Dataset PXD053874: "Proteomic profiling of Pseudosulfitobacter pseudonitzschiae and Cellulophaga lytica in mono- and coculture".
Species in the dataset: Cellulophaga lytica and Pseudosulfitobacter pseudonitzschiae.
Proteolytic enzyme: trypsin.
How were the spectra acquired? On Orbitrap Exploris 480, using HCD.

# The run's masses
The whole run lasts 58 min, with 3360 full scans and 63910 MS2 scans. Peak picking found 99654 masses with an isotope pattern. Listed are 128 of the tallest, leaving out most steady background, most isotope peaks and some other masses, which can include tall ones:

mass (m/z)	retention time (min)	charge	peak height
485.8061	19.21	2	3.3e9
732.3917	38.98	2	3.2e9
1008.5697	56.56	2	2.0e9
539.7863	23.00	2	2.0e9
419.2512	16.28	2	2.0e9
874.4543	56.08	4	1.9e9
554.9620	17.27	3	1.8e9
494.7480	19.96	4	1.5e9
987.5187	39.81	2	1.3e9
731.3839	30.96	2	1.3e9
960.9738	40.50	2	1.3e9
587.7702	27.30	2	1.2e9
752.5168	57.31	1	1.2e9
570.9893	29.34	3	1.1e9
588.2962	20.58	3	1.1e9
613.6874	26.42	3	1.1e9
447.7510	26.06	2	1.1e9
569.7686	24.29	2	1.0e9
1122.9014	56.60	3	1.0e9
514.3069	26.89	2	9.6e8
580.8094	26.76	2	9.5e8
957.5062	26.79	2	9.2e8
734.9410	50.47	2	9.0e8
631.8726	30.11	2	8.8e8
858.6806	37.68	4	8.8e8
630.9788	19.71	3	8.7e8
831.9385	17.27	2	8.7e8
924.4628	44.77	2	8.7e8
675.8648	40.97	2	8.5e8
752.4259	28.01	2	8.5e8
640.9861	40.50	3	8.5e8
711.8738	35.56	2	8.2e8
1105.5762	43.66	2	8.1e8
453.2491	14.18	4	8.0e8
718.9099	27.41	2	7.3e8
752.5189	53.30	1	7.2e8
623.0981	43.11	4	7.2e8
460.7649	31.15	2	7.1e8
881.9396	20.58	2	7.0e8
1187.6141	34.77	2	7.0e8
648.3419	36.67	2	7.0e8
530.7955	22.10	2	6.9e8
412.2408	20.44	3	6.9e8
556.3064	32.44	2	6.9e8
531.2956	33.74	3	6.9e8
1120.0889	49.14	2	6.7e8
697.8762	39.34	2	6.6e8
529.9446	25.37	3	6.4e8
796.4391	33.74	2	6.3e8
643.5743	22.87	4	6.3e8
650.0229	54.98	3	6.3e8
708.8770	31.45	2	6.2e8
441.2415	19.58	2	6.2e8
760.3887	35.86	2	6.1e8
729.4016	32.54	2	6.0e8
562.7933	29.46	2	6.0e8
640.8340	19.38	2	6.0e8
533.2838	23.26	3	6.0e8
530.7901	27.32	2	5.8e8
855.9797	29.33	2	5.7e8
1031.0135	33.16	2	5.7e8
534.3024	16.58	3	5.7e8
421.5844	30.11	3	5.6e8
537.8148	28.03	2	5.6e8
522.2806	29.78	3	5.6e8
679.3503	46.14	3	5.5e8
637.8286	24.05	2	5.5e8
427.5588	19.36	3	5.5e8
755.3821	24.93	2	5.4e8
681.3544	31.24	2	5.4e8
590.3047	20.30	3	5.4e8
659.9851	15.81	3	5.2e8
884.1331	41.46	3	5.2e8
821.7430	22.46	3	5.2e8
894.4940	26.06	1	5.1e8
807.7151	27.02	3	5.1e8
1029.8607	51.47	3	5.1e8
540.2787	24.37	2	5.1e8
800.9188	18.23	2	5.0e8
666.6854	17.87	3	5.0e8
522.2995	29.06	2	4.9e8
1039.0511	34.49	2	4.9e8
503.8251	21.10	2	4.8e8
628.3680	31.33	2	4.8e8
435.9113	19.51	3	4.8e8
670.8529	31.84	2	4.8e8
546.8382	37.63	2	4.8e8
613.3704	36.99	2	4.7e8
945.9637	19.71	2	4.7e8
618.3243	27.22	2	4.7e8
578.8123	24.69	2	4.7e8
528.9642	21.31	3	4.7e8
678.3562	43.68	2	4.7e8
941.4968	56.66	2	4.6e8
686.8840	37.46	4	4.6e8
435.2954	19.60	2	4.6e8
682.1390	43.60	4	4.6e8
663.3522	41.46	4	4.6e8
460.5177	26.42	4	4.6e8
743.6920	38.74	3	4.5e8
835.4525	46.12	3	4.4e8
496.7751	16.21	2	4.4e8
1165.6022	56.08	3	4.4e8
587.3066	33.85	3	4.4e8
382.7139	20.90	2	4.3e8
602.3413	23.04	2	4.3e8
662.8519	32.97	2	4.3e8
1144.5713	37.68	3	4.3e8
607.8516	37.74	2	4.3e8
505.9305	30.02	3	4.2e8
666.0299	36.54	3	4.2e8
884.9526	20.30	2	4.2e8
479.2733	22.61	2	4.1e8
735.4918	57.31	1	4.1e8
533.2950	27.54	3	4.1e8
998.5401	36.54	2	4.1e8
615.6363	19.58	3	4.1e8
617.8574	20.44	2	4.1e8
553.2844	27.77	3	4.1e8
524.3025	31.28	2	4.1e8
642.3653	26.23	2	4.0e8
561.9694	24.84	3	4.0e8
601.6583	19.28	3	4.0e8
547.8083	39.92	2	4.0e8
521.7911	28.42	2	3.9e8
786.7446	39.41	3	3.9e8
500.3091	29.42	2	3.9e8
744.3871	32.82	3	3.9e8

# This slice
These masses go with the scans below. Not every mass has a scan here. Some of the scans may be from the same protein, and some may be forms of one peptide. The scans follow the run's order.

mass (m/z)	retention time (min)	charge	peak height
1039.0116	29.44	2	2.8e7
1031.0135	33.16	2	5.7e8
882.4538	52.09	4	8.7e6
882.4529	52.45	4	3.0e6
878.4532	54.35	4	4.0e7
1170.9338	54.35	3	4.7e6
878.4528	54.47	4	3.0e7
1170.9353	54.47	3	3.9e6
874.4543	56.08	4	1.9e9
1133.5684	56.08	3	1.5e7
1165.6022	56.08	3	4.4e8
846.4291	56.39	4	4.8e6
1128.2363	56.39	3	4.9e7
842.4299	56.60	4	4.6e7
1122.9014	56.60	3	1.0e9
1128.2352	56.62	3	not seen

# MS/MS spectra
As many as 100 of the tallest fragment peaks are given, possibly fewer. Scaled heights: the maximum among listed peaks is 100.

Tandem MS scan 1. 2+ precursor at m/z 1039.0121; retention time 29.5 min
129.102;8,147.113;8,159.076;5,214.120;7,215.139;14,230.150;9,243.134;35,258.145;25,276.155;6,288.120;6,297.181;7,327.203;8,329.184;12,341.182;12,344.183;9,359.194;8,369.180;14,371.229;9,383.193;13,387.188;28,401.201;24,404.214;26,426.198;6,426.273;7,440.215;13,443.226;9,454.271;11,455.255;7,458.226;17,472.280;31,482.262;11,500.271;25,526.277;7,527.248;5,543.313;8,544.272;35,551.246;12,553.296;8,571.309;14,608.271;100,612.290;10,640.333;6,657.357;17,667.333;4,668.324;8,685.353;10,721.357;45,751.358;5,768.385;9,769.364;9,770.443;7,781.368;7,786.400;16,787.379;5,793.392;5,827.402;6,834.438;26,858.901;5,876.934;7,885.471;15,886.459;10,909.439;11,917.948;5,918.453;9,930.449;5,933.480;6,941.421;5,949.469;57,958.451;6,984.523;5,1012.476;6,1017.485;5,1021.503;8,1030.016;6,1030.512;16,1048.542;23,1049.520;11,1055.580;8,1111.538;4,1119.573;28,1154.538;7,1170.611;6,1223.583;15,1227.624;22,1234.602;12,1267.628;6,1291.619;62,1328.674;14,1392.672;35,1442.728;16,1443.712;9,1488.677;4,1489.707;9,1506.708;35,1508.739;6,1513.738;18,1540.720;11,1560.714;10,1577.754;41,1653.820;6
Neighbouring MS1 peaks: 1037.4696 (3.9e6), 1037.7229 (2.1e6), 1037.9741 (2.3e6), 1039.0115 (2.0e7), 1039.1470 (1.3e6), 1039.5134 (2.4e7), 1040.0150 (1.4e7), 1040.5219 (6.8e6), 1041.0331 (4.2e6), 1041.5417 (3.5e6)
Ions assigned:
ion	m/z
y_1 +K	147.113
y_2 +E	276.155
y_4 +GA	404.214
y_5 +M(+15.99)	551.246
y_6 +G	608.271
y_7 +I	721.357
y_8 +I	834.438
y_9 +D	949.469
y_10 +V	1048.542
y_11 +A	1119.573
y_12 +D	1234.602
y_13 +G	1291.619
y_14 +T	1392.672
y_15 +N	1506.708
y_16 +A	1577.754
y_19 2+ +TGV	917.948
b_2 +IE	243.134
b_3 +T	344.183
b_4 +G	401.201
b_5 +V	500.271
b_6 +A	571.309
b_7 +N	685.353
b_8 +T	786.400
b_10 +GD	958.451
y_1-H2O	129.102
y_2-H2O	258.145
y_3-H2O	329.184
y_4-NH3	387.188
y_6-CH4SO	544.272
y_8-CH4SO	770.443
y_9-CH4SO	885.471
y_11-CH4SO	1055.580
y_13-CH4SO	1227.624
y_14-CH4SO	1328.674
y_16-NH3	1560.714
y_18-NH3 2+	858.901
y_19-NH3 2+	909.439
b_4-H2O	383.193
b_5-H2O	482.262
b_6-H2O	553.296
b_7-NH3	668.324
b_8-H2O	768.385
b_10-NH3	941.421
b_12-NH3	1111.538
a_2	215.139
a_5	472.280
a_6	543.313
a_7	657.357
a_10	930.449
parent-H2O 2+	1030.016
TG internal	159.076
ETG internal	288.120
y_19 2+ iso1	918.453
Best match: IETGVANTGDAVDIIGM(+15.99)GAEK (confidence 99%)

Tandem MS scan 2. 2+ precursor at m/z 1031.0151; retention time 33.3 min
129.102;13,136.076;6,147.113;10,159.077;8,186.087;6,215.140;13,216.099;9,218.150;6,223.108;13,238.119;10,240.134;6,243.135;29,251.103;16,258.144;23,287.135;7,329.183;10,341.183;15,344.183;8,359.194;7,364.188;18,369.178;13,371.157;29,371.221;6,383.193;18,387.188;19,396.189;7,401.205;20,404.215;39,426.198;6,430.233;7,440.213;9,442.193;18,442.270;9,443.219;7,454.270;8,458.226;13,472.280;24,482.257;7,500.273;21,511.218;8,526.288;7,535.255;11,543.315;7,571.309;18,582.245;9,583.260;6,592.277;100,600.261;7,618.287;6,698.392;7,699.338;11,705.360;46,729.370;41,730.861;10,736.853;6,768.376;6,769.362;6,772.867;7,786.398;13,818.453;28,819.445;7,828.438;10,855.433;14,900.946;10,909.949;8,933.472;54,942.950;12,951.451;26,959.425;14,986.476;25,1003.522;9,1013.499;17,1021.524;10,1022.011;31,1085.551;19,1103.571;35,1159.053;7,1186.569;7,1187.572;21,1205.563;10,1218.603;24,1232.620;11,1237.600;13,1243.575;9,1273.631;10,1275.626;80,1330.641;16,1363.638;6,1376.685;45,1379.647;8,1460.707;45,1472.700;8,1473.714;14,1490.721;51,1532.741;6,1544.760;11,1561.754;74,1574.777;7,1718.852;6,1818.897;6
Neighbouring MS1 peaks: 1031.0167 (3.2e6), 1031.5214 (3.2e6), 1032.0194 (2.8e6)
Against scan 1, the neutral mass is about 15.99 Da lighter. The peaks in common include scan 1's b_2, b_3, b_4, b_5, b_6, b_8, y_1 and y_4. Moved by the same mass: scan 1's y_5 to 535.255, y_6 to 592.277, y_7 to 705.360, y_8 to 818.453, y_9 to 933.472.
Ions assigned:
ion	m/z
y_1 +K	147.113
y_4 +GAE	404.215
y_5 +M	535.255
y_6 +G	592.277
y_7 +I	705.360
y_8 +I	818.453
y_9 +D	933.472
y_11 +AV	1103.571
y_12 +D	1218.603
y_13 +G	1275.626
y_14 +T	1376.685
y_15 +N	1490.721
y_16 +A	1561.754
y_19 +TGV	1818.897
y_19 2+	909.949
b_2 +IE	243.135
b_3 +T	344.183
b_4 +G	401.205
b_5 +V	500.273
b_6 +A	571.309
b_8 +NT	786.398
b_13	1243.575
y_1-H2O	129.102
y_2-H2O	258.144
y_3-H2O	329.183
y_4-NH3	387.188
y_15-H2O	1472.700
y_15-H2O 2+	736.853
y_16-NH3 2+	772.867
y_19-H2O 2+	900.946
b_4-H2O	383.193
b_5-H2O	482.257
a_2	215.140
a_5	472.280
a_6	543.315
parent-H2O 2+	1022.011
TG internal	159.077
AN internal	186.087
NT internal	216.099
ANT internal	287.135
Best match: IETGVANTGDAVDIIGMGAEK (confidence 99%)

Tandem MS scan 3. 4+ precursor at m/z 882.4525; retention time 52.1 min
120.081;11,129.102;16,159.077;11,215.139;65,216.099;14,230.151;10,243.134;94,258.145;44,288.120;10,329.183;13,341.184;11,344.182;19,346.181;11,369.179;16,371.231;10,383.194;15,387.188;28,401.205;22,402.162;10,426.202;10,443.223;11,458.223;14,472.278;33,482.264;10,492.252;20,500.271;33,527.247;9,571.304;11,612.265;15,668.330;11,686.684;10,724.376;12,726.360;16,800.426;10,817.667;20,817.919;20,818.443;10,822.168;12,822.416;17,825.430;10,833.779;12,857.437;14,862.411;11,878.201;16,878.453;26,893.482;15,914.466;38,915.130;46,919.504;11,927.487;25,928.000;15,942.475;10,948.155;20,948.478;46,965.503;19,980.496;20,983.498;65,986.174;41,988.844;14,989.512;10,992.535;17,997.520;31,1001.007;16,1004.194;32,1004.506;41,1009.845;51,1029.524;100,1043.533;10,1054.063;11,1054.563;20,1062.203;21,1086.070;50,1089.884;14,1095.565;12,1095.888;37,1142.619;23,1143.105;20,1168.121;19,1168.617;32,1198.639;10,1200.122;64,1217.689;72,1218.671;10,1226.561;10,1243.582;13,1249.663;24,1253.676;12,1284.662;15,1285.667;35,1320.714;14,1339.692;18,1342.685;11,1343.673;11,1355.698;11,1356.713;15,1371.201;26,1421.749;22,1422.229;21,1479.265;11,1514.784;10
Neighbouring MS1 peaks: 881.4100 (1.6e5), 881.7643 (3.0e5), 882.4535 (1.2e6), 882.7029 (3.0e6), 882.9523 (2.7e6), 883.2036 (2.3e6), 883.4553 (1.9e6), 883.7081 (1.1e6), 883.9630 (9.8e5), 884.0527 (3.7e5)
Against scan 1, this peptide measures about 1449.77 Da heavier. Shared peaks include scan 1's b_2, b_3, b_4, b_5 and b_6.
Ions assigned:
ion	m/z
y_5	726.360
y_6 +V	825.430
y_8 +TG	983.498
y_8 2+	492.252
y_11 +STI	1284.662
y_12 +A	1355.698
y_17 2+	927.487
y_18 2+ +M(+15.99)	1001.007
y_19 2+ +G	1029.524
y_19 3+	686.684
y_20 2+ +I	1086.070
y_20 3+	724.376
y_21 2+ +I	1142.619
y_22 2+ +D	1200.122
y_22 3+	800.426
y_23 2+ +V	1249.663
y_25 2+ +DA	1342.685
y_26 2+ +G	1371.201
y_26 3+	914.466
y_27 3+ +T	948.155
y_28 3+ +N	986.174
y_29 3+ +A	1009.845
y_32 3+ +TGV	1095.565
b_2 +IE	243.134
b_3 +T	344.182
b_4 +G	401.205
b_5 +V	500.271
b_6 +A	571.304
b_13	1243.582
y_1-H2O	129.102
y_8-CH4SO	919.504
y_19-CH4SO 2+	997.520
y_20-CH4SO 2+	1054.063
y_22-CH4SO 2+	1168.121
b_4-H2O	383.194
b_5-H2O	482.264
b_7-NH3	668.330
b_13-NH3	1226.561
a_2	215.139
a_5	472.278
parent-NH3 4+	878.201
TG internal	159.077
NT internal	216.099
EK-CO internal	230.151
EK internal	258.145
ETG internal	288.120
AEK internal	329.183
EKL internal	371.231
ETGV internal	387.188
F immonium	120.081
parent-NH3 4+ iso1	878.453
y_20-CH4SO 2+ iso1	1054.563
y_22-CH4SO 2+ iso1	1168.617
y_12 iso1	1356.713
Best match: IETGVANTGDAVDIIGM(+15.99)GAEKLASTITGVEM(+15.99)FRK (confidence 99%)

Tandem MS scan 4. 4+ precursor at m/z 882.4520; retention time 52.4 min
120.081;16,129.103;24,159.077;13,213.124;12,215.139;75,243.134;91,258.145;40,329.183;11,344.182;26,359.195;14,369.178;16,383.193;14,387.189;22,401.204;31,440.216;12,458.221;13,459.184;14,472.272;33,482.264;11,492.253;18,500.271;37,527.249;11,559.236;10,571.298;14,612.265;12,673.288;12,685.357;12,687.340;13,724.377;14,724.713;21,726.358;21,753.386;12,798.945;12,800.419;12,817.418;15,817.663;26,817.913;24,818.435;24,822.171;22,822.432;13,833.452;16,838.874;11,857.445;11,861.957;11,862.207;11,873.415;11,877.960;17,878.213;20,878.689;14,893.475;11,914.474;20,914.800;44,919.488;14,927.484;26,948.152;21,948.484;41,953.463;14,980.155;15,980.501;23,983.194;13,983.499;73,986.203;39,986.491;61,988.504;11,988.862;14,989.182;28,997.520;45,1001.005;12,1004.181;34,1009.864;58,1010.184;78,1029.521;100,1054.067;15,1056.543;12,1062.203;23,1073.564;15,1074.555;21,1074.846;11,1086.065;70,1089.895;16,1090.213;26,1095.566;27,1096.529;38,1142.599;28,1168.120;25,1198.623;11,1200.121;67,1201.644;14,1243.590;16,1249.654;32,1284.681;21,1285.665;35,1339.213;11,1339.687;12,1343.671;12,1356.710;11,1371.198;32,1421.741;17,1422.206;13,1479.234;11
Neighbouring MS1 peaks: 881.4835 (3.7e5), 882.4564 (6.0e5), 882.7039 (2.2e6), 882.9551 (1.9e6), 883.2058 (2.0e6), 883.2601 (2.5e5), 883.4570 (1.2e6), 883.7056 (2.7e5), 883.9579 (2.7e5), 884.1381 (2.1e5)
The same precursor as scan 3 and at about the same time. Recurring here: scan 3's y_21 2+, y_22 2+, y_22 3+, y_23 2+, y_26 2+, y_26 3+, y_27 3+ and y_32 3+.
Ions assigned:
ion	m/z
y_5	726.358
y_8 +TGV	983.499
y_8 2+	492.253
y_11 +STI	1284.681
y_14 2+ +KLA	798.945
y_17 2+ +GAE	927.484
y_18 2+ +M(+15.99)	1001.005
y_19 2+ +G	1029.521
y_20 2+ +I	1086.065
y_20 3+	724.377
y_21 2+ +I	1142.599
y_22 2+ +D	1200.121
y_22 3+	800.419
y_23 2+ +V	1249.654
y_23 3+	833.452
y_26 2+ +GDA	1371.198
y_26 3+	914.474
y_27 2+ +T	1421.741
y_27 3+	948.152
y_32 3+	1095.566
b_2 +IE	243.134
b_3 +T	344.182
b_4 +G	401.204
b_5 +V	500.271
b_6 +A	571.298
b_7 +N	685.357
b_13	1243.590
y_1-H2O	129.103
y_19-CH4SO 2+	997.520
y_20-CH4SO 2+	1054.067
y_22-CH4SO 2+	1168.120
b_4-H2O	383.193
b_5-H2O	482.264
a_2	215.139
parent-H2O 4+	877.960
TG internal	159.077
EK internal	258.145
AEK internal	329.183
ETGV internal	387.189
F immonium	120.081
y_20 3+ iso1	724.713
parent-H2O 4+ iso1	878.213
y_26 3+ iso1	914.800
y_27 3+ iso1	948.484
Best match: IETGVANTGDAVDIIGM(+15.99)GAEKLASTITGVEM(+15.99)FRK (confidence 99%)

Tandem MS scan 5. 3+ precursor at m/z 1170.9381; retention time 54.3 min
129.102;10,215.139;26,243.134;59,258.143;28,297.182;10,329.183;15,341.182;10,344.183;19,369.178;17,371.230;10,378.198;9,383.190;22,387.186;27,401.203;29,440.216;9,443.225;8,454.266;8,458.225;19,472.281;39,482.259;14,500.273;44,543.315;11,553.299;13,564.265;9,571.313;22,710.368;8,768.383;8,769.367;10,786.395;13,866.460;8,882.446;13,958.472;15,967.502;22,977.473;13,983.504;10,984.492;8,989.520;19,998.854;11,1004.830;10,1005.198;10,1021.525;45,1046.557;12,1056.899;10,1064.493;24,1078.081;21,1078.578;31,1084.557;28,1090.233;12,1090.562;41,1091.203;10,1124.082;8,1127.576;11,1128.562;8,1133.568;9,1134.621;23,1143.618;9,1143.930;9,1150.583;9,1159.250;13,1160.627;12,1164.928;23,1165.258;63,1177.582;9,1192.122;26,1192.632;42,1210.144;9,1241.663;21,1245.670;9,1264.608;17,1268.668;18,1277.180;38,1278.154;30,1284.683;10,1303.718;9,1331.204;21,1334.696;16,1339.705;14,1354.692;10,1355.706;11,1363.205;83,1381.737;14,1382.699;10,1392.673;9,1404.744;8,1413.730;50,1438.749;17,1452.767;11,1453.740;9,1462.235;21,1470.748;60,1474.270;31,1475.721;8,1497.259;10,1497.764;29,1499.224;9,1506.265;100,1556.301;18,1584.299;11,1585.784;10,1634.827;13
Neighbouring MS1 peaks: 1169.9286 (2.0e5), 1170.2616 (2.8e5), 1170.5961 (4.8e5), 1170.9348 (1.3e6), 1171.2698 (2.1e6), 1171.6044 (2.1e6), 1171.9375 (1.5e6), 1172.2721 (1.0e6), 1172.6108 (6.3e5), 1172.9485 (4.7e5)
Compared with scan 4, the neutral mass is about 15.99 Da lighter. Recurring here: that scan's b_2, b_3, b_4 and b_5. Shifted by that mass, divided by the ion's charge: scan 4's y_5 to 710.368, y_8 to 967.502, y_11 to 1268.668, y_19 2+ to 1021.525, y_20 2+ to 1078.081.
Ions assigned:
ion	m/z
y_5	710.368
y_7 +GV	866.460
y_8 +T	967.502
y_11 +STI	1268.668
y_12 +A	1339.705
y_19 2+	1021.525
y_20 2+ +I	1078.081
y_21 2+ +I	1134.621
y_22 2+ +D	1192.122
y_23 2+ +V	1241.663
y_24 2+ +A	1277.180
y_25 2+ +D	1334.696
y_26 2+ +G	1363.205
y_27 2+ +T	1413.730
y_28 2+ +N	1470.748
y_29 2+ +A	1506.265
y_31 2+ +GV	1584.299
y_32 2+ +T	1634.827
y_32 3+	1090.233
b_2 +IE	243.134
b_3 +T	344.183
b_4 +G	401.203
b_5 +V	500.273
b_6 +A	571.313
b_8 +NT	786.395
b_12	1128.562
y_1-H2O	129.102
y_18-NH3 2+	984.492
y_26-CH4SO 2+	1331.204
y_26-NH3 2+	1354.692
y_28-CH4SO 2+	1438.749
y_28-NH3 2+	1462.235
y_29-CH4SO 2+	1474.270
y_29-H2O 2+	1497.259
y_29-NH3 2+	1497.764
b_4-H2O	383.190
b_5-H2O	482.259
b_6-H2O	553.299
b_8-H2O	768.383
b_8-NH3	769.367
a_2	215.139
a_5	472.281
a_6	543.315
parent-H2O 3+	1164.928
parent-NH3 3+	1165.258
EK internal	258.143
AEK internal	329.183
EKL internal	371.230
ETGV internal	387.186
y_20 2+ iso1	1078.578
y_32 3+ iso1	1090.562
y_22 2+ iso1	1192.632
Best match: IETGVANTGDAVDIIGM(+15.99)GAEKLASTITGVEMFRK (confidence 99%)
Apparently also in the isolation window: AQDAITAMRPYSDKLTELLQSLSANLDADSGSK [z=3] - y_4 378.198, y_6 564.265, y_11 1064.493, y_13 1264.608, y_14 1392.673

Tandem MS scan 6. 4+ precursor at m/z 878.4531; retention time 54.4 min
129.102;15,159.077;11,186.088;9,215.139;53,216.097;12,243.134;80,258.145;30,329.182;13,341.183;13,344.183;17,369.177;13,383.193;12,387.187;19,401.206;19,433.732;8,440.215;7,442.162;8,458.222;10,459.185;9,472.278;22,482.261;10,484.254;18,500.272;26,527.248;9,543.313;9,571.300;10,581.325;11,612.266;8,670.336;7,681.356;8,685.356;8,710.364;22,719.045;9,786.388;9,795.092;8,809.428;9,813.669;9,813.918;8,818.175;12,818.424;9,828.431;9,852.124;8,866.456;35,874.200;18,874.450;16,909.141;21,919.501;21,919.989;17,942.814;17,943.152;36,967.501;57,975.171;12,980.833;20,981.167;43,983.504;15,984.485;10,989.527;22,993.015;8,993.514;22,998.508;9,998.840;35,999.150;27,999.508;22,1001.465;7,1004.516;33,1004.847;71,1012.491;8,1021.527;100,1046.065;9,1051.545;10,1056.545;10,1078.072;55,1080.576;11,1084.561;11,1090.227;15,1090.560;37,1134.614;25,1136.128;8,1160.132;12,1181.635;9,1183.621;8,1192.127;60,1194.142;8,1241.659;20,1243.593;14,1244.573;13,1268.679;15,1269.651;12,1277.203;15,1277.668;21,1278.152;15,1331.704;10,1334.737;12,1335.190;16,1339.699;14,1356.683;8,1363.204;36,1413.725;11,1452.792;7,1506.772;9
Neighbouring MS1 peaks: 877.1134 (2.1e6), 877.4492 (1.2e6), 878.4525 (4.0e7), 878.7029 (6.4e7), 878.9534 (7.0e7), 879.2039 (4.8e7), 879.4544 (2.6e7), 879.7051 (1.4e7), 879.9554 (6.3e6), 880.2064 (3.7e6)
Same neutral mass as scan 5, at another charge and at about the same time. Recurring here: scan 5's y_19 2+, y_20 2+, y_21 2+, y_22 2+, y_23 2+, y_26 2+, y_27 2+ and y_32 3+.
Ions assigned:
ion	m/z
y_4	581.325
y_5 +E	710.364
y_6 +V	809.428
y_7 +G	866.456
y_7 2+	433.732
y_8 +T	967.501
y_8 2+	484.254
y_9 +I	1080.576
y_10 +T	1181.635
y_11 +S	1268.679
y_12 +A	1339.699
y_13 +L	1452.792
y_17 2+	919.501
y_18 2+ +M(+15.99)	993.015
y_19 2+ +G	1021.527
y_19 3+	681.356
y_20 2+ +I	1078.072
y_20 3+	719.045
y_21 2+ +I	1134.614
y_22 2+ +D	1192.127
y_22 3+	795.092
y_23 2+ +V	1241.659
y_26 2+ +GDA	1363.204
y_26 3+	909.141
y_27 2+ +T	1413.725
y_27 3+	942.814
y_28 3+ +N	980.833
y_29 3+ +A	1004.516
y_31 3+ +GV	1056.545
y_32 3+ +T	1090.227
b_2 +IE	243.134
b_3 +T	344.183
b_4 +G	401.206
b_5 +V	500.272
b_6 +A	571.300
b_7 +N	685.356
b_8 +T	786.388
b_13	1243.593
b_14 +I	1356.683
y_1-H2O	129.102
y_18-NH3 2+	984.485
y_19-CH4SO 2+	989.527
y_20-CH4SO 2+	1046.065
y_22-CH4SO 2+	1160.132
y_22-NH3 2+	1183.621
b_4-H2O	383.193
b_5-H2O	482.261
a_2	215.139
a_5	472.278
a_6	543.313
parent-NH3 4+	874.200
TG internal	159.077
AN internal	186.088
NT internal	216.097
EK internal	258.145
AEK internal	329.182
ETGV internal	387.187
parent-NH3 4+ iso1	874.450
y_27 3+ iso1	943.152
y_28 3+ iso1	981.167
y_29 3+ iso1	1004.847
y_32 3+ iso1	1090.560
Best match: IETGVANTGDAVDIIGM(+15.99)GAEKLASTITGVEMFRK (confidence 99%)

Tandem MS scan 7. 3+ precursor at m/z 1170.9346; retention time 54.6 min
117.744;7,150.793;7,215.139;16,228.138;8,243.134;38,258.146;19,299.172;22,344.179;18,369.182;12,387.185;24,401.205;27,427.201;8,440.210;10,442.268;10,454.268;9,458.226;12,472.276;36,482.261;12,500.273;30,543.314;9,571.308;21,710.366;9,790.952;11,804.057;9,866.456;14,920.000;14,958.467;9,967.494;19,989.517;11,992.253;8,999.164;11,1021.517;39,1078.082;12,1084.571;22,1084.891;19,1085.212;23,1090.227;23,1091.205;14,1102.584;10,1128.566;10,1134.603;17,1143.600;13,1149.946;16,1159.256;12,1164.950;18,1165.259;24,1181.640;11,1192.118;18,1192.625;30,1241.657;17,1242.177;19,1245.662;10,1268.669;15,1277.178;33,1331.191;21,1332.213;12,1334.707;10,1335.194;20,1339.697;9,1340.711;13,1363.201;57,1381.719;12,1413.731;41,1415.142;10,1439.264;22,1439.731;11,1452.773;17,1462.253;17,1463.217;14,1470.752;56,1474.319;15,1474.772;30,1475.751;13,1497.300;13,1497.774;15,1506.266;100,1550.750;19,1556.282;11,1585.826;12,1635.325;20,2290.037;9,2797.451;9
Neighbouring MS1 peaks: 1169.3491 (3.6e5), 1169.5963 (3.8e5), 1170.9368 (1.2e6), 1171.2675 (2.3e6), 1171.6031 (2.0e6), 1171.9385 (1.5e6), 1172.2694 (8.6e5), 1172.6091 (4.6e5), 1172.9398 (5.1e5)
The same neutral mass as scan 6, at another charge and at about the same time. Recurring here: scan 6's y_19 2+, y_20 2+, y_21 2+, y_22 2+, y_23 2+, y_26 2+, y_27 2+ and y_32 3+.
Ions assigned:
ion	m/z
y_5	710.366
y_7 +GV	866.456
y_8 +T	967.494
y_10 +TI	1181.640
y_11 +S	1268.669
y_12 +A	1339.697
y_13 +L	1452.773
y_14 2+ +K	790.952
y_19 2+	1021.517
y_20 2+ +I	1078.082
y_21 2+ +I	1134.603
y_22 2+ +D	1192.118
y_23 2+ +V	1241.657
y_24 2+ +A	1277.178
y_25 2+ +D	1334.707
y_26 2+ +G	1363.201
y_27 2+ +T	1413.731
y_28 2+ +N	1470.752
y_29 2+ +A	1506.266
y_32 3+ +TGV	1090.227
b_2 +IE	243.134
b_3 +T	344.179
b_4 +G	401.205
b_5 +V	500.273
b_6 +A	571.308
b_12	1128.566
y_27-CH4SO 2+	1381.719
y_28-NH3 2+	1462.253
y_29-NH3 2+	1497.774
b_5-H2O	482.261
a_2	215.139
a_5	472.276
a_6	543.314
parent-H2O 3+	1164.950
parent-NH3 3+	1165.259
EK internal	258.146
ETGV internal	387.185
AEKL internal	442.268
y_22 2+ iso1	1192.625
y_12 iso1	1340.711
Best match: IETGVANTGDAVDIIGM(+15.99)GAEKLASTITGVEMFRK (confidence 99%)

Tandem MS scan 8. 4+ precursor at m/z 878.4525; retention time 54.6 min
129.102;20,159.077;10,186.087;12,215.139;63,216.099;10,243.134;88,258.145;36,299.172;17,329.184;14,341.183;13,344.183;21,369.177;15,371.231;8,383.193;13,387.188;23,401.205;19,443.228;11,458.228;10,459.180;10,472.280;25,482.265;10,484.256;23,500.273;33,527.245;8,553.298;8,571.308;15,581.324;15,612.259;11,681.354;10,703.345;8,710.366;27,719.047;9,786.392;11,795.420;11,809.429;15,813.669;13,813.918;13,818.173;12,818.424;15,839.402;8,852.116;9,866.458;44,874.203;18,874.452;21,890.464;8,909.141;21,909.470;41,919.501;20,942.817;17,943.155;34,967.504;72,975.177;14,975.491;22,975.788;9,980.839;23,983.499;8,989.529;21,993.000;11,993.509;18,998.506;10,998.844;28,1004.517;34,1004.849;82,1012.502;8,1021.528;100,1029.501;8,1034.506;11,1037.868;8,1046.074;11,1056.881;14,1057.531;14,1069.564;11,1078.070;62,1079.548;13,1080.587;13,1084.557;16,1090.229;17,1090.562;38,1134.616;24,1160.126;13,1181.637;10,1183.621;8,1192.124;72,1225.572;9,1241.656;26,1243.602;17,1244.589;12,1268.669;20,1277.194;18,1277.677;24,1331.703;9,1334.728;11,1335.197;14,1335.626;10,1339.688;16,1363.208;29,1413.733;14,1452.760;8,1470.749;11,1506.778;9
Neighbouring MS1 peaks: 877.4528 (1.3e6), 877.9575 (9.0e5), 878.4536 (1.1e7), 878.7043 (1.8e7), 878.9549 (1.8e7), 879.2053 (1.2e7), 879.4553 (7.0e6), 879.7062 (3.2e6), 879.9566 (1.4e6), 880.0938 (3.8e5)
The same neutral mass as scan 7, in a different charge state and at about the same time. Shared peaks include scan 7's y_21 2+, y_22 2+, y_23 2+, y_24 2+, y_26 2+, y_27 2+, y_28 2+ and y_32 3+.
Ions assigned:
ion	m/z
y_4	581.324
y_5 +E	710.366
y_6 +V	809.429
y_7 +G	866.458
y_8 +T	967.504
y_8 2+	484.256
y_9 +I	1080.587
y_10 +T	1181.637
y_11 +S	1268.669
y_12 +A	1339.688
y_17 2+	919.501
y_18 2+ +M(+15.99)	993.000
y_19 2+ +G	1021.528
y_19 3+	681.354
y_20 2+ +I	1078.070
y_20 3+	719.047
y_21 2+ +I	1134.616
y_22 2+ +D	1192.124
y_23 2+ +V	1241.656
y_24 2+ +A	1277.194
y_26 2+ +GD	1363.208
y_26 3+	909.141
y_27 2+ +T	1413.733
y_27 3+	942.817
y_28 2+ +N	1470.749
y_28 3+	980.839
y_29 3+ +A	1004.517
y_32 3+ +TGV	1090.229
b_2 +IE	243.134
b_3 +T	344.183
b_4 +G	401.205
b_5 +V	500.273
b_6 +A	571.308
b_8 +NT	786.392
b_11 +GDA	1029.501
b_13 +VD	1243.602
y_1-H2O	129.102
y_19-CH4SO 2+	989.529
y_20-CH4SO 2+	1046.074
y_20-NH3 2+	1069.564
y_22-CH4SO 2+	1160.126
y_22-NH3 2+	1183.621
b_4-H2O	383.193
b_5-H2O	482.265
b_6-H2O	553.298
b_13-H2O	1225.572
a_2	215.139
a_5	472.280
parent-NH3 4+	874.203
TG internal	159.077
AN internal	186.087
NT internal	216.099
EK internal	258.145
AEK internal	329.184
EKL internal	371.231
ETGV internal	387.188
parent-NH3 4+ iso1	874.452
y_26 3+ iso1	909.470
y_27 3+ iso1	943.155
y_18 2+ iso1	993.509
y_29 3+ iso1	1004.849
y_32 3+ iso1	1090.562
Best match: IETGVANTGDAVDIIGM(+15.99)GAEKLASTITGVEMFRK (confidence 99%)

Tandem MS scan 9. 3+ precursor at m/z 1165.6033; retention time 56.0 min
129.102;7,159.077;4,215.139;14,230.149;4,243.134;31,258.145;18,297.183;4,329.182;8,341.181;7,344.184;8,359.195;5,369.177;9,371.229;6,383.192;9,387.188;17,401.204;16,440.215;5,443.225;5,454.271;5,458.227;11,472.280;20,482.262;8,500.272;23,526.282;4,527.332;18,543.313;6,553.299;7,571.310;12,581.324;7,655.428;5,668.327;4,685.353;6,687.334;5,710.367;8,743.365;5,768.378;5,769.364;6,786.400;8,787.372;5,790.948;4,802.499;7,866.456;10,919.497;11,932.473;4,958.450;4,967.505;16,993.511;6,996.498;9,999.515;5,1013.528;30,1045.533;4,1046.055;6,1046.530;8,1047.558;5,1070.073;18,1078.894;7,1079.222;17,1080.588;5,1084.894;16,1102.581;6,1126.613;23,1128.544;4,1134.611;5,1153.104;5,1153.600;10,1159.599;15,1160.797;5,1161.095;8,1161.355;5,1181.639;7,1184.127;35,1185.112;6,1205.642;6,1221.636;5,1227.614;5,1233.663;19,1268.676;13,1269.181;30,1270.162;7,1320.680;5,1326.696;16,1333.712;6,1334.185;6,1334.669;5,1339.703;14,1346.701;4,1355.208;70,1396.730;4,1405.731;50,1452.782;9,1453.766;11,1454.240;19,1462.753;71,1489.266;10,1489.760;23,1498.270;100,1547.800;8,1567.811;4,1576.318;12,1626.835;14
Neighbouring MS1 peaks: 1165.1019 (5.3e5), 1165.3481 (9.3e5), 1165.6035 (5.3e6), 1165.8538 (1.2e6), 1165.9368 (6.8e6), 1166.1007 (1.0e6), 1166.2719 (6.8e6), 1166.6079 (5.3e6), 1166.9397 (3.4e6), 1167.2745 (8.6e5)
Compared with scan 8, the neutral mass is about 15.99 Da lighter. Shared peaks include that scan's y_5, y_7, y_8, y_9, y_10, y_11, y_12 and y_17 2+. Shifted by that mass, divided by the ion's charge: scan 8's y_19 2+ to 1013.528, y_20 2+ to 1070.073, y_21 2+ to 1126.613, y_22 2+ to 1184.127, y_23 2+ to 1233.663.
Ions assigned:
ion	m/z
y_4	581.324
y_5 +E	710.367
y_7 +GV	866.456
y_8 +T	967.505
y_9 +I	1080.588
y_10 +T	1181.639
y_11 +S	1268.676
y_12 +A	1339.703
y_13 +L	1452.782
y_14 2+ +K	790.948
y_17 2+ +GAE	919.497
y_19 2+ +GM	1013.528
y_20 2+ +I	1070.073
y_21 2+ +I	1126.613
y_22 2+ +D	1184.127
y_23 2+ +V	1233.663
y_24 2+ +A	1269.181
y_25 2+ +D	1326.696
y_26 2+ +G	1355.208
y_27 2+ +T	1405.731
y_28 2+ +N	1462.753
y_29 2+ +A	1498.270
y_30 2+ +V	1547.800
y_31 2+ +G	1576.318
y_32 2+ +T	1626.835
y_32 3+	1084.894
b_2 +IE	243.134
b_3 +T	344.184
b_4 +G	401.204
b_5 +V	500.272
b_6 +A	571.310
b_7 +N	685.353
b_8 +T	786.400
b_10 +GD	958.450
y_1-H2O	129.102
y_26-NH3 2+	1346.701
y_27-H2O 2+	1396.730
y_28-NH3 2+	1454.240
y_29-H2O 2+	1489.266
y_29-NH3 2+	1489.760
y_31-NH3 2+	1567.811
b_4-H2O	383.192
b_5-H2O	482.262
b_6-H2O	553.299
b_7-NH3	668.327
a_2	215.139
a_5	472.280
a_6	543.313
parent-H2O 3+	1159.599
TG internal	159.077
EK-CO internal	230.149
EK internal	258.145
AEK internal	329.182
EKL internal	371.229
ETGV internal	387.188
Best match: IETGVANTGDAVDIIGMGAEKLASTITGVEMFRK (confidence 99%)

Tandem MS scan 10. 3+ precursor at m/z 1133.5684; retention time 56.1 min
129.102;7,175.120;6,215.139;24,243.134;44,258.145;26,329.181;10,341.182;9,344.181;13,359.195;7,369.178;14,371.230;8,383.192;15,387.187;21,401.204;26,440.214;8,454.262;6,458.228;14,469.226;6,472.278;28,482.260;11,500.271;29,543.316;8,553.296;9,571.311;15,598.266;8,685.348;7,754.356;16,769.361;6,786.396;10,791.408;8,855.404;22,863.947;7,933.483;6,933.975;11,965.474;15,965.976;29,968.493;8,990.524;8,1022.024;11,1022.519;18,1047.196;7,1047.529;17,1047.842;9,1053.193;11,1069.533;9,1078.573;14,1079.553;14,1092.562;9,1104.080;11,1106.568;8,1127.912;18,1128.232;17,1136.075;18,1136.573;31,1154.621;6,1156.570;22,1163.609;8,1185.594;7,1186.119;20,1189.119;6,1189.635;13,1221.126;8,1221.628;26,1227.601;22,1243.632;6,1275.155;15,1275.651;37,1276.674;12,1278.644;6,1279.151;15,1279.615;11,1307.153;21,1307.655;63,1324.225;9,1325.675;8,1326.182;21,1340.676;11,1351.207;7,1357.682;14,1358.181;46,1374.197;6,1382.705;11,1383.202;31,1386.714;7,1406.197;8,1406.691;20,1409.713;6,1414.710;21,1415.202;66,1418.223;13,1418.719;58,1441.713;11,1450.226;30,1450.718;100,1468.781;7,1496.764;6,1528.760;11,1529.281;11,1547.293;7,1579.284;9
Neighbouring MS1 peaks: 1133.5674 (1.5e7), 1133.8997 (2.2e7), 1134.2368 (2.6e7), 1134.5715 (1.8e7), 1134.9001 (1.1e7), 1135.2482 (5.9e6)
Relative to scan 8, this peptide measures about 112.10 Da lighter. Shared peaks include that scan's b_2, b_3, b_4, b_5, b_6 and b_8. Moved by the same mass: scan 8's y_4 to 469.226 (y_3 here), y_5 to 598.266 (y_4 here), y_7 to 754.356 (y_6 here), y_8 to 855.404 (y_7 here), y_9 to 968.493 (y_8 here).
Ions assigned:
ion	m/z
y_1 +R	175.120
y_3 +M(+15.99)F	469.226
y_4 +E	598.266
y_6 +GV	754.356
y_7 +T	855.404
y_8 +I	968.493
y_9 +T	1069.533
y_10 +S	1156.570
y_11 +A	1227.601
y_12 +L	1340.676
y_13 +K	1468.781
y_18 2+	965.474
y_19 2+ +I	1022.024
y_20 2+ +I	1078.573
y_21 2+ +D	1136.075
y_22 2+ +V	1185.594
y_23 2+ +A	1221.126
y_24 2+ +D	1278.644
y_25 2+ +G	1307.153
y_26 2+ +T	1357.682
y_27 2+ +N	1414.710
y_28 2+ +A	1450.226
b_2 +IE	243.134
b_3 +T	344.181
b_4 +G	401.204
b_5 +V	500.271
b_6 +A	571.311
b_7 +N	685.348
b_8 +T	786.396
y_7-CH4SO	791.408
y_11-CH4SO	1163.609
y_18-CH4SO 2+	933.483
y_21-CH4SO 2+	1104.080
y_25-CH4SO 2+	1275.155
y_26-CH4SO 2+	1325.675
y_27-CH4SO 2+	1382.705
y_27-NH3 2+	1406.197
y_28-CH4SO 2+	1418.223
y_28-NH3 2+	1441.713
b_4-H2O	383.192
b_5-H2O	482.260
b_6-H2O	553.296
b_8-NH3	769.361
a_2	215.139
a_5	472.278
a_6	543.316
parent-NH3 3+	1127.912
TGV internal	258.145
AEK internal	329.181
EKL internal	371.230
ETGV internal	387.187
y_18 2+ iso1	965.976
y_19 2+ iso1	1022.519
y_21 2+ iso1	1136.573
y_25-CH4SO 2+ iso1	1275.651
y_24 2+ iso1	1279.151
y_25 2+ iso1	1307.655
y_26-CH4SO 2+ iso1	1326.182
y_27-CH4SO 2+ iso1	1383.202
y_27-NH3 2+ iso1	1406.691
y_27 2+ iso1	1415.202
y_28 2+ iso1	1450.718
Best match: IETGVANTGDAVDIIGM(+15.99)GAEKLASTITGVEM(+15.99)FR (confidence 99%)

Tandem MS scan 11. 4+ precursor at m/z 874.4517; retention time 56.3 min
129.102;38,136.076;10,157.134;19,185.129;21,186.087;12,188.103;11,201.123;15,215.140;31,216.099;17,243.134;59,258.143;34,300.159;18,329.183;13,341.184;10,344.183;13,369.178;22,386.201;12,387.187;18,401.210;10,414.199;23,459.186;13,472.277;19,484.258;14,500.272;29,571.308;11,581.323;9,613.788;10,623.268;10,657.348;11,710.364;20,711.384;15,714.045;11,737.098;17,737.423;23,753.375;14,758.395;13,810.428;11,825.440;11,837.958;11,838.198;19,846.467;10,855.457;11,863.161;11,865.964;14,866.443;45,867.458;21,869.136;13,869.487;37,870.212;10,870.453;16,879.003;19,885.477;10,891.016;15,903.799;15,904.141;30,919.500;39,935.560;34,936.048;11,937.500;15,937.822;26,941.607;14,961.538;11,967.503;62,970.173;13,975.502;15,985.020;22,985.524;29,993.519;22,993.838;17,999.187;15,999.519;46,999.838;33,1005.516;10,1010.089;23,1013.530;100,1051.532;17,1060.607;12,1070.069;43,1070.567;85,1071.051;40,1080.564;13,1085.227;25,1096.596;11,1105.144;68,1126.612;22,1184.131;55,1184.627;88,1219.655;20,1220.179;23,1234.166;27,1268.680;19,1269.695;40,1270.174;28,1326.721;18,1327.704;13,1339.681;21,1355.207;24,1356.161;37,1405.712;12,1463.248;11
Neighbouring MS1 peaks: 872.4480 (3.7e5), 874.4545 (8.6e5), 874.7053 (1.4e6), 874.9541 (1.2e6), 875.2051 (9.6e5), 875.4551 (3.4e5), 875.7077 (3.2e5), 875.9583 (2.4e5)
The same neutral mass as scan 9, in a different charge state and at about the same time. The peaks in common include scan 9's y_12, y_17 2+, y_19 2+, y_20 2+, y_21 2+, y_22 2+, y_26 2+ and y_27 2+.
Ions assigned:
ion	m/z
y_4	581.323
y_5 +E	710.364
y_7 +GV	866.443
y_8 +T	967.503
y_8 2+	484.258
y_11 +STI	1268.680
y_12 +A	1339.681
y_15 2+ +EKL	855.457
y_17 2+ +GA	919.500
y_18 2+ +M	985.020
y_19 2+ +G	1013.530
y_20 2+ +I	1070.069
y_21 2+ +I	1126.612
y_22 2+ +D	1184.131
y_24 3+ +AV	846.467
y_26 2+ +GD	1355.207
y_26 3+	903.799
y_27 2+ +T	1405.712
y_27 3+	937.500
y_28 3+ +N	975.502
y_29 3+ +A	999.187
b_2 +IE	243.134
b_3 +T	344.183
b_4 +G	401.210
b_5 +V	500.272
b_6 +A	571.308
y_1-H2O	129.102
a_2	215.140
a_5	472.277
parent-NH3 4+	870.212
AEK internal	329.183
VANT internal	386.201
ETGV internal	387.187
y_26 3+ iso1	904.141
y_18 2+ iso1	985.524
y_29 3+ iso1	999.519
y_20 2+ iso1	1070.567
y_22 2+ iso1	1184.627
Best match: IETGVANTGDAVDIIGMGAEKLASTITGVEMFRK (confidence 99%)

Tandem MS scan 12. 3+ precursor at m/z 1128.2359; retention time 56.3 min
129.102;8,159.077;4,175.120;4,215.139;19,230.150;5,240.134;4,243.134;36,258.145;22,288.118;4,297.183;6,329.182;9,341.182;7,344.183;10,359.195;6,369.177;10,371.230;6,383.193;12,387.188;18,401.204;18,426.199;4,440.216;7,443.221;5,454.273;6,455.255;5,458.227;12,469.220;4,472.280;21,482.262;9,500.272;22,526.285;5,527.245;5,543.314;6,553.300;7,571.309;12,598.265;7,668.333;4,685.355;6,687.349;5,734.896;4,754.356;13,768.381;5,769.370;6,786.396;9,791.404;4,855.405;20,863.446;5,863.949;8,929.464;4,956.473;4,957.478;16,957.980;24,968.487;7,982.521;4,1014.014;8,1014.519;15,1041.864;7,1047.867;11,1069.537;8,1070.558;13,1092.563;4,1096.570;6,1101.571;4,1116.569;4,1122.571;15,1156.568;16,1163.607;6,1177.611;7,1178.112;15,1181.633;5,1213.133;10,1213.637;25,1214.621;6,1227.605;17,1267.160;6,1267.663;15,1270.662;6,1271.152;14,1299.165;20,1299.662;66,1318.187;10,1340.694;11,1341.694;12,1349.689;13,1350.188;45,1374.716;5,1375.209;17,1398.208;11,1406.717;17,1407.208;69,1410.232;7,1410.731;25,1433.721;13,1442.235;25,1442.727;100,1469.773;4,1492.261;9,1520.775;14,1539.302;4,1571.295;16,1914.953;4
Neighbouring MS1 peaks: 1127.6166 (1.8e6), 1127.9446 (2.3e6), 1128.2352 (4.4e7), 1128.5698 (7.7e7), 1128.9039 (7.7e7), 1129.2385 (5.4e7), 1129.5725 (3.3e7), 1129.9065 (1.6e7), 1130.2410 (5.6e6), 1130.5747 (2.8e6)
Against scan 10, this peptide measures about 16.00 Da lighter. The peaks in common include scan 10's y_4, y_6, y_7, y_8, y_9, y_10, y_11 and y_12. Shifted by that mass, divided by the ion's charge: scan 10's y_18 2+ to 957.478, y_19 2+ to 1014.014, y_20 2+ to 1070.558, y_22 2+ to 1177.611, y_23 2+ to 1213.133.
Ions assigned:
ion	m/z
y_1 +R	175.120
y_3 +M(+15.99)F	469.220
y_4 +E	598.265
y_6 +GV	754.356
y_7 +T	855.405
y_8 +I	968.487
y_9 +T	1069.537
y_10 +S	1156.568
y_11 +A	1227.605
y_12 +L	1340.694
y_13 2+ +K	734.896
y_16 2+ +GAE	863.446
y_18 2+ +GM	957.478
y_19 2+ +I	1014.014
y_20 2+ +I	1070.558
y_22 2+ +VD	1177.611
y_23 2+ +A	1213.133
y_25 2+ +GD	1299.165
y_26 2+ +T	1349.689
y_27 2+ +N	1406.717
y_28 2+ +A	1442.235
b_2 +IE	243.134
b_3 +T	344.183
b_4 +G	401.204
b_5 +V	500.272
b_6 +A	571.309
b_7 +N	685.355
b_8 +T	786.396
y_7-CH4SO	791.404
y_11-CH4SO	1163.607
y_25-CH4SO 2+	1267.160
y_28-NH3 2+	1433.721
b_4-H2O	383.193
b_5-H2O	482.262
b_6-H2O	553.300
b_7-NH3	668.333
b_8-H2O	768.381
b_8-NH3	769.370
a_2	215.139
a_5	472.280
a_6	543.314
parent-NH3 3+	1122.571
TGV-H2O internal	240.134
TGV internal	258.145
ETG internal	288.118
AEK internal	329.182
EKL internal	371.230
ETGV internal	387.188
y_16 2+ iso1	863.949
y_18 2+ iso1	957.980
y_19 2+ iso1	1014.519
y_22 2+ iso1	1178.112
y_23 2+ iso1	1213.637
y_25-CH4SO 2+ iso1	1267.663
y_12 iso1	1341.694
Best match: IETGVANTGDAVDIIGMGAEKLASTITGVEM(+15.99)FR (confidence 99%)

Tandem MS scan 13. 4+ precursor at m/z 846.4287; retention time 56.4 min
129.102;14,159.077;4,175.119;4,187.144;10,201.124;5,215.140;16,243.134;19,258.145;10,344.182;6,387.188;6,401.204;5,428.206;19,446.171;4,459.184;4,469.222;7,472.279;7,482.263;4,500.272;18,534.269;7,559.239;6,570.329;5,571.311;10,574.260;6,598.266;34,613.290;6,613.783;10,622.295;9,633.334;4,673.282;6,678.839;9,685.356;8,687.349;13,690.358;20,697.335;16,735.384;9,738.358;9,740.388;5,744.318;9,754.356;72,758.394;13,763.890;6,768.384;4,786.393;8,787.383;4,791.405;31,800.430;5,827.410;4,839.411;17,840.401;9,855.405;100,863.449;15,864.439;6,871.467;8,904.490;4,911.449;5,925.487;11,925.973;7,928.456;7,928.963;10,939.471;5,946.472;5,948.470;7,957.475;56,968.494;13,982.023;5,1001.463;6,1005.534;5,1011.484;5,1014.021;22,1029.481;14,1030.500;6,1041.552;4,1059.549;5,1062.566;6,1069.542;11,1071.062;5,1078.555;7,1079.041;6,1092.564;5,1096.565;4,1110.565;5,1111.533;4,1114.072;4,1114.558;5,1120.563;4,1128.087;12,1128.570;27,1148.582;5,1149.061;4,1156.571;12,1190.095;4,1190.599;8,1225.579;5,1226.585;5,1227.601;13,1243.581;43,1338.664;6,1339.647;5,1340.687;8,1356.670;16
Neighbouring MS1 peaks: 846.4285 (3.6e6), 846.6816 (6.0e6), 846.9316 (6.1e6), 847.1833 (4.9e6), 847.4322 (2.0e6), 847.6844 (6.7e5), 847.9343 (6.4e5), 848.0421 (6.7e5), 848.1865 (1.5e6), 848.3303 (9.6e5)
Same neutral mass as scan 12, at another charge and at about the same time. Shared peaks include scan 12's y_8, y_9, y_10, y_11, y_12, y_16 2+, y_18 2+ and y_19 2+.
Ions assigned:
ion	m/z
y_1 +R	175.119
y_3 +M(+15.99)F	469.222
y_4 +E	598.266
y_5 +V	697.335
y_6 +G	754.356
y_7 +T	855.405
y_7 2+	428.206
y_8 +I	968.494
y_9 +T	1069.542
y_10 +S	1156.571
y_11 +A	1227.601
y_12 +L	1340.687
y_16 2+	863.449
y_17 2+ +M	928.963
y_18 2+ +G	957.475
y_19 2+ +I	1014.021
y_21 2+ +DI	1128.087
b_2 +IE	243.134
b_3 +T	344.182
b_4 +G	401.204
b_5 +V	500.272
b_6 +A	571.311
b_7 +N	685.356
b_8 +T	786.393
b_11 +GDA	1029.481
b_12 +V	1128.570
b_13 +D	1243.581
b_14 +I	1356.670
b_22 2+	1078.555
b_23 2+ +A	1114.072
y_4-CH4SO	534.269
y_5-CH4SO	633.334
y_6-CH4SO	690.358
y_7-CH4SO	791.405
y_8-CH4SO	904.490
y_9-CH4SO	1005.534
y_10-CH4SO	1092.564
y_18-H2O 2+	948.470
y_19-CH4SO 2+	982.023
b_5-H2O	482.263
b_8-H2O	768.384
b_11-H2O	1011.484
b_12-NH3	1111.533
b_13-H2O	1225.579
b_14-H2O	1338.664
b_14-NH3	1339.647
b_24-H2O 2+	1148.582
b_24-NH3 2+	1149.061
a_2	215.140
a_5	472.279
TG internal	159.077
EK internal	258.145
ETGV internal	387.188
b_13-H2O iso1	1226.585
Best match: IETGVANTGDAVDIIGMGAEKLASTITGVEM(+15.99)FR (confidence 99%)

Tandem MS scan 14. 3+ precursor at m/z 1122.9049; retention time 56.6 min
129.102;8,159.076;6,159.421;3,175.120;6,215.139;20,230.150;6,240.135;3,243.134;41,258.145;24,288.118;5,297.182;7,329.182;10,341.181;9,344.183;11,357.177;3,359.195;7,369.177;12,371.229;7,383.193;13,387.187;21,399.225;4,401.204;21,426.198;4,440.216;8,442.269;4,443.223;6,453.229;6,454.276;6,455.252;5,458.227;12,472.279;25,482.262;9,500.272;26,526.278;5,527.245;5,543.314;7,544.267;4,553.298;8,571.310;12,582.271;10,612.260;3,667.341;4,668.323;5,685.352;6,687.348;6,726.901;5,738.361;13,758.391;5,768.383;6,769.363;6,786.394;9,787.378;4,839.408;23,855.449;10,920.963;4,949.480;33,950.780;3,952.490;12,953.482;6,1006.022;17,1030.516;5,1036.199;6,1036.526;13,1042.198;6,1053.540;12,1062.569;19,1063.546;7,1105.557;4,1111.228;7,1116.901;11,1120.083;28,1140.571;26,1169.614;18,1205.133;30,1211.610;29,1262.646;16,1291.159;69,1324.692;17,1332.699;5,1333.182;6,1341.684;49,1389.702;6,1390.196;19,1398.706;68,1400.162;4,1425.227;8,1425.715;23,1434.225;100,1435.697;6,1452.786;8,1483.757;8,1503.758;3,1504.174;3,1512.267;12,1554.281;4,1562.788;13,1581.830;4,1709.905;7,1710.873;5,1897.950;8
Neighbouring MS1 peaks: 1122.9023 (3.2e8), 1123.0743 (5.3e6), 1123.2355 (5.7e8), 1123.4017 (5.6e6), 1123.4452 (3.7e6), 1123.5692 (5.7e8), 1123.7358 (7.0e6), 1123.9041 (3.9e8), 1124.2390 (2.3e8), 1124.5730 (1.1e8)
Against scan 13, the neutral mass is about 15.99 Da lighter. Shared peaks include that scan's b_2, b_3, b_4, b_5, b_6, b_7, b_8 and y_1. Shifted by that mass: that scan's y_3 to 453.229, y_4 to 582.271, y_6 to 738.361, y_7 to 839.408, y_8 to 952.490.
Ions assigned:
ion	m/z
y_1 +R	175.120
y_3 +MF	453.229
y_4 +E	582.271
y_6 +GV	738.361
y_7 +T	839.408
y_8 +I	952.490
y_9 +T	1053.540
y_10 +S	1140.571
y_11 +A	1211.610
y_12 +L	1324.692
y_13 +K	1452.786
y_13 2+	726.901
y_14 +E	1581.830
y_16 +GA	1709.905
y_16 2+	855.449
y_17 2+ +M	920.963
y_18 +G	1897.950
y_18 2+	949.480
y_19 2+ +I	1006.022
y_20 2+ +I	1062.569
y_21 2+ +D	1120.083
y_22 2+ +V	1169.614
y_23 2+ +A	1205.133
y_24 2+ +D	1262.646
y_25 2+ +G	1291.159
y_26 2+ +T	1341.684
y_27 2+ +N	1398.706
y_28 2+ +A	1434.225
y_29 2+ +V	1483.757
y_30 2+ +G	1512.267
y_31 2+ +T	1562.788
y_31 3+	1042.198
b_2 +IE	243.134
b_3 +T	344.183
b_4 +G	401.204
b_5 +V	500.272
b_6 +A	571.310
b_7 +N	685.352
b_8 +T	786.394
y_9-NH3	1036.526
y_27-H2O 2+	1389.702
y_27-NH3 2+	1390.196
y_28-H2O 2+	1425.227
y_28-NH3 2+	1425.715
y_30-NH3 2+	1503.758
y_31-NH3 2+	1554.281
b_4-H2O	383.193
b_5-H2O	482.262
b_6-H2O	553.298
b_7-H2O	667.341
b_7-NH3	668.323
b_8-H2O	768.383
b_23-NH3 2+	1105.557
a_2	215.139
a_5	472.279
a_6	543.314
parent-H2O 3+	1116.901
TG internal	159.076
EK-CO internal	230.150
EK-H2O internal	240.135
EK internal	258.145
ETG internal	288.118
AEK internal	329.182
EKL internal	371.229
ETGV internal	387.187
AVDI internal	399.225
AEKL internal	442.269
Best match: IETGVANTGDAVDIIGMGAEKLASTITGVEMFR (confidence 99%)

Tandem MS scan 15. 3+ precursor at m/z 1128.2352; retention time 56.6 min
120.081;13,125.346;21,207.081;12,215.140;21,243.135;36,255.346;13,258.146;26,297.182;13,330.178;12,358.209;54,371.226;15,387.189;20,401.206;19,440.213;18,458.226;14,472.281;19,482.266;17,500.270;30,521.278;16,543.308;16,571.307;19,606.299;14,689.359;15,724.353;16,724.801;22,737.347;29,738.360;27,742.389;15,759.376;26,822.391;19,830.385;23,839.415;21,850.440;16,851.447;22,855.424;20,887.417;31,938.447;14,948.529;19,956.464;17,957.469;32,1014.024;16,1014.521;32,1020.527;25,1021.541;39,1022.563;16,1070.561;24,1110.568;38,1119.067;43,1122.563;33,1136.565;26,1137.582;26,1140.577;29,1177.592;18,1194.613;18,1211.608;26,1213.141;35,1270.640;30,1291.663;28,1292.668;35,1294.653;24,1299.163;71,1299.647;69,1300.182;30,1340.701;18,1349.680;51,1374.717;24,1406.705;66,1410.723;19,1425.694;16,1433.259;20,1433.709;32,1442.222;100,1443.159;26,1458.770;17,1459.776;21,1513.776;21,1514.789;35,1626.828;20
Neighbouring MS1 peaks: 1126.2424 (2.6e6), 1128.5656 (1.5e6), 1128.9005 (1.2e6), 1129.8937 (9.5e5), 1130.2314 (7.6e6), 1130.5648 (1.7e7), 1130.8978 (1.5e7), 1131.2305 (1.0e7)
The same neutral mass as scan 13, in a different charge state and at about the same time. A modification may sit on another residue here, which would move the fragments between the two sites. The peaks in common include scan 13's b_2, b_4, b_5, b_6, y_18 2+ and y_19 2+.
Ions assigned:
ion	m/z
y_6	738.360
y_7 +T	839.415
y_10 +STI	1140.577
y_11 +A	1211.608
y_11 2+	606.299
y_18 2+	957.469
y_19 2+ +I	1014.024
y_20 2+ +I	1070.561
y_22 2+ +VD	1177.592
y_23 2+ +A	1213.141
y_24 2+ +D	1270.640
y_25 2+ +G	1299.163
y_26 2+ +T	1349.680
y_27 2+ +N	1406.705
y_28 2+ +A	1442.222
b_2 +IE	243.135
b_4 +TG	401.206
b_5 +V	500.270
b_6 +A	571.307
y_7-NH3	822.391
y_21-H2O 2+	1119.067
y_28-NH3 2+	1433.709
b_5-H2O	482.266
a_2	215.140
a_5	472.281
parent-NH3 3+	1122.563
EK internal	258.146
ETGV internal	387.189
F immonium	120.081
y_19 2+ iso1	1014.521
Best match: IETGVANTGDAVDIIGM(+15.99)GAEKLASTITGVEMFR (confidence 99%)

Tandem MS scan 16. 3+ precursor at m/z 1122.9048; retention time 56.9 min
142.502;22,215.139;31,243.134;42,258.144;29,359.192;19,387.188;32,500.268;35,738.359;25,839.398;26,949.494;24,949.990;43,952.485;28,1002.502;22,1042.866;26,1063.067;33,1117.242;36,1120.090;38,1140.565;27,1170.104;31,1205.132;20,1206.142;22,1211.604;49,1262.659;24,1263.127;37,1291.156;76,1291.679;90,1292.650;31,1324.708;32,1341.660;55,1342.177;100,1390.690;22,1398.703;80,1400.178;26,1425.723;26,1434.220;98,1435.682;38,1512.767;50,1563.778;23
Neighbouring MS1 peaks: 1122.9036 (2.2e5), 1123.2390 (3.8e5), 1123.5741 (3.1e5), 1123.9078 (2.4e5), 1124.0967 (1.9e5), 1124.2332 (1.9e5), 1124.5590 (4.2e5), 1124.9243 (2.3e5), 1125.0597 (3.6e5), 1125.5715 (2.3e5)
The same precursor as scan 14 and at about the same time. Shared peaks include scan 14's y_18 2+, y_21 2+, y_23 2+, y_24 2+, y_25 2+, y_26 2+, y_27 2+ and y_28 2+.
Ions assigned:
ion	m/z
y_6	738.359
y_7 +T	839.398
y_8 +I	952.485
y_10 +ST	1140.565
y_11 +A	1211.604
y_12 +L	1324.708
y_18 2+	949.494
y_21 2+ +DII	1120.090
y_23 2+ +AV	1205.132
y_24 2+ +D	1262.659
y_25 2+ +G	1291.156
y_26 2+ +T	1341.660
y_27 2+ +N	1398.703
y_28 2+ +A	1434.220
b_2 +IE	243.134
b_5 +TGV	500.268
y_28-NH3 2+	1425.723
a_2	215.139
parent-NH3 3+	1117.242
EK internal	258.144
ETGV internal	387.188
y_18 2+ iso1	949.990
Best match: IETGVANTGDAVDIIGMGAEKLASTITGVEMFR (confidence 90%)

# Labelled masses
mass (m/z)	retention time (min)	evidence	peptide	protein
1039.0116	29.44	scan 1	IETGVANTGDAVDIIGM(+15.99)GAEK	tuf
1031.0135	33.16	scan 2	IETGVANTGDAVDIIGMGAEK	tuf
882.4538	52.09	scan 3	IETGVANTGDAVDIIGM(+15.99)GAEKLASTITGVEM(+15.99)FRK	tuf
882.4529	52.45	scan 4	IETGVANTGDAVDIIGM(+15.99)GAEKLASTITGVEM(+15.99)FRK	tuf
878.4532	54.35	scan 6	IETGVANTGDAVDIIGM(+15.99)GAEKLASTITGVEMFRK	tuf
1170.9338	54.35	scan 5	IETGVANTGDAVDIIGM(+15.99)GAEKLASTITGVEMFRK	tuf
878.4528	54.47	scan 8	IETGVANTGDAVDIIGM(+15.99)GAEKLASTITGVEMFRK	tuf
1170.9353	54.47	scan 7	IETGVANTGDAVDIIGM(+15.99)GAEKLASTITGVEMFRK	tuf
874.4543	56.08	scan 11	IETGVANTGDAVDIIGMGAEKLASTITGVEMFRK	tuf
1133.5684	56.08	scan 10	IETGVANTGDAVDIIGM(+15.99)GAEKLASTITGVEM(+15.99)FR	tuf
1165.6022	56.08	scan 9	IETGVANTGDAVDIIGMGAEKLASTITGVEMFRK	tuf
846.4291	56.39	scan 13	IETGVANTGDAVDIIGMGAEKLASTITGVEM(+15.99)FR	tuf
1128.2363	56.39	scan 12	IETGVANTGDAVDIIGMGAEKLASTITGVEM(+15.99)FR	tuf
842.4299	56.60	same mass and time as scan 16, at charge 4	IETGVANTGDAVDIIGMGAEKLASTITGVEMFR	tuf
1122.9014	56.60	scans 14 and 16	IETGVANTGDAVDIIGMGAEKLASTITGVEMFR	tuf
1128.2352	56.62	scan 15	IETGVANTGDAVDIIGM(+15.99)GAEKLASTITGVEMFR	tuf

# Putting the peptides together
- Scans 1, 2, 3, 4, 5, 6, 7, 8, 9, 10, 11, 12, 13, 14, 15 and 16: 3 peptides of Elongation factor Tu (tuf, F0RA37). These scans cover residues 232-265 of its 395 residues.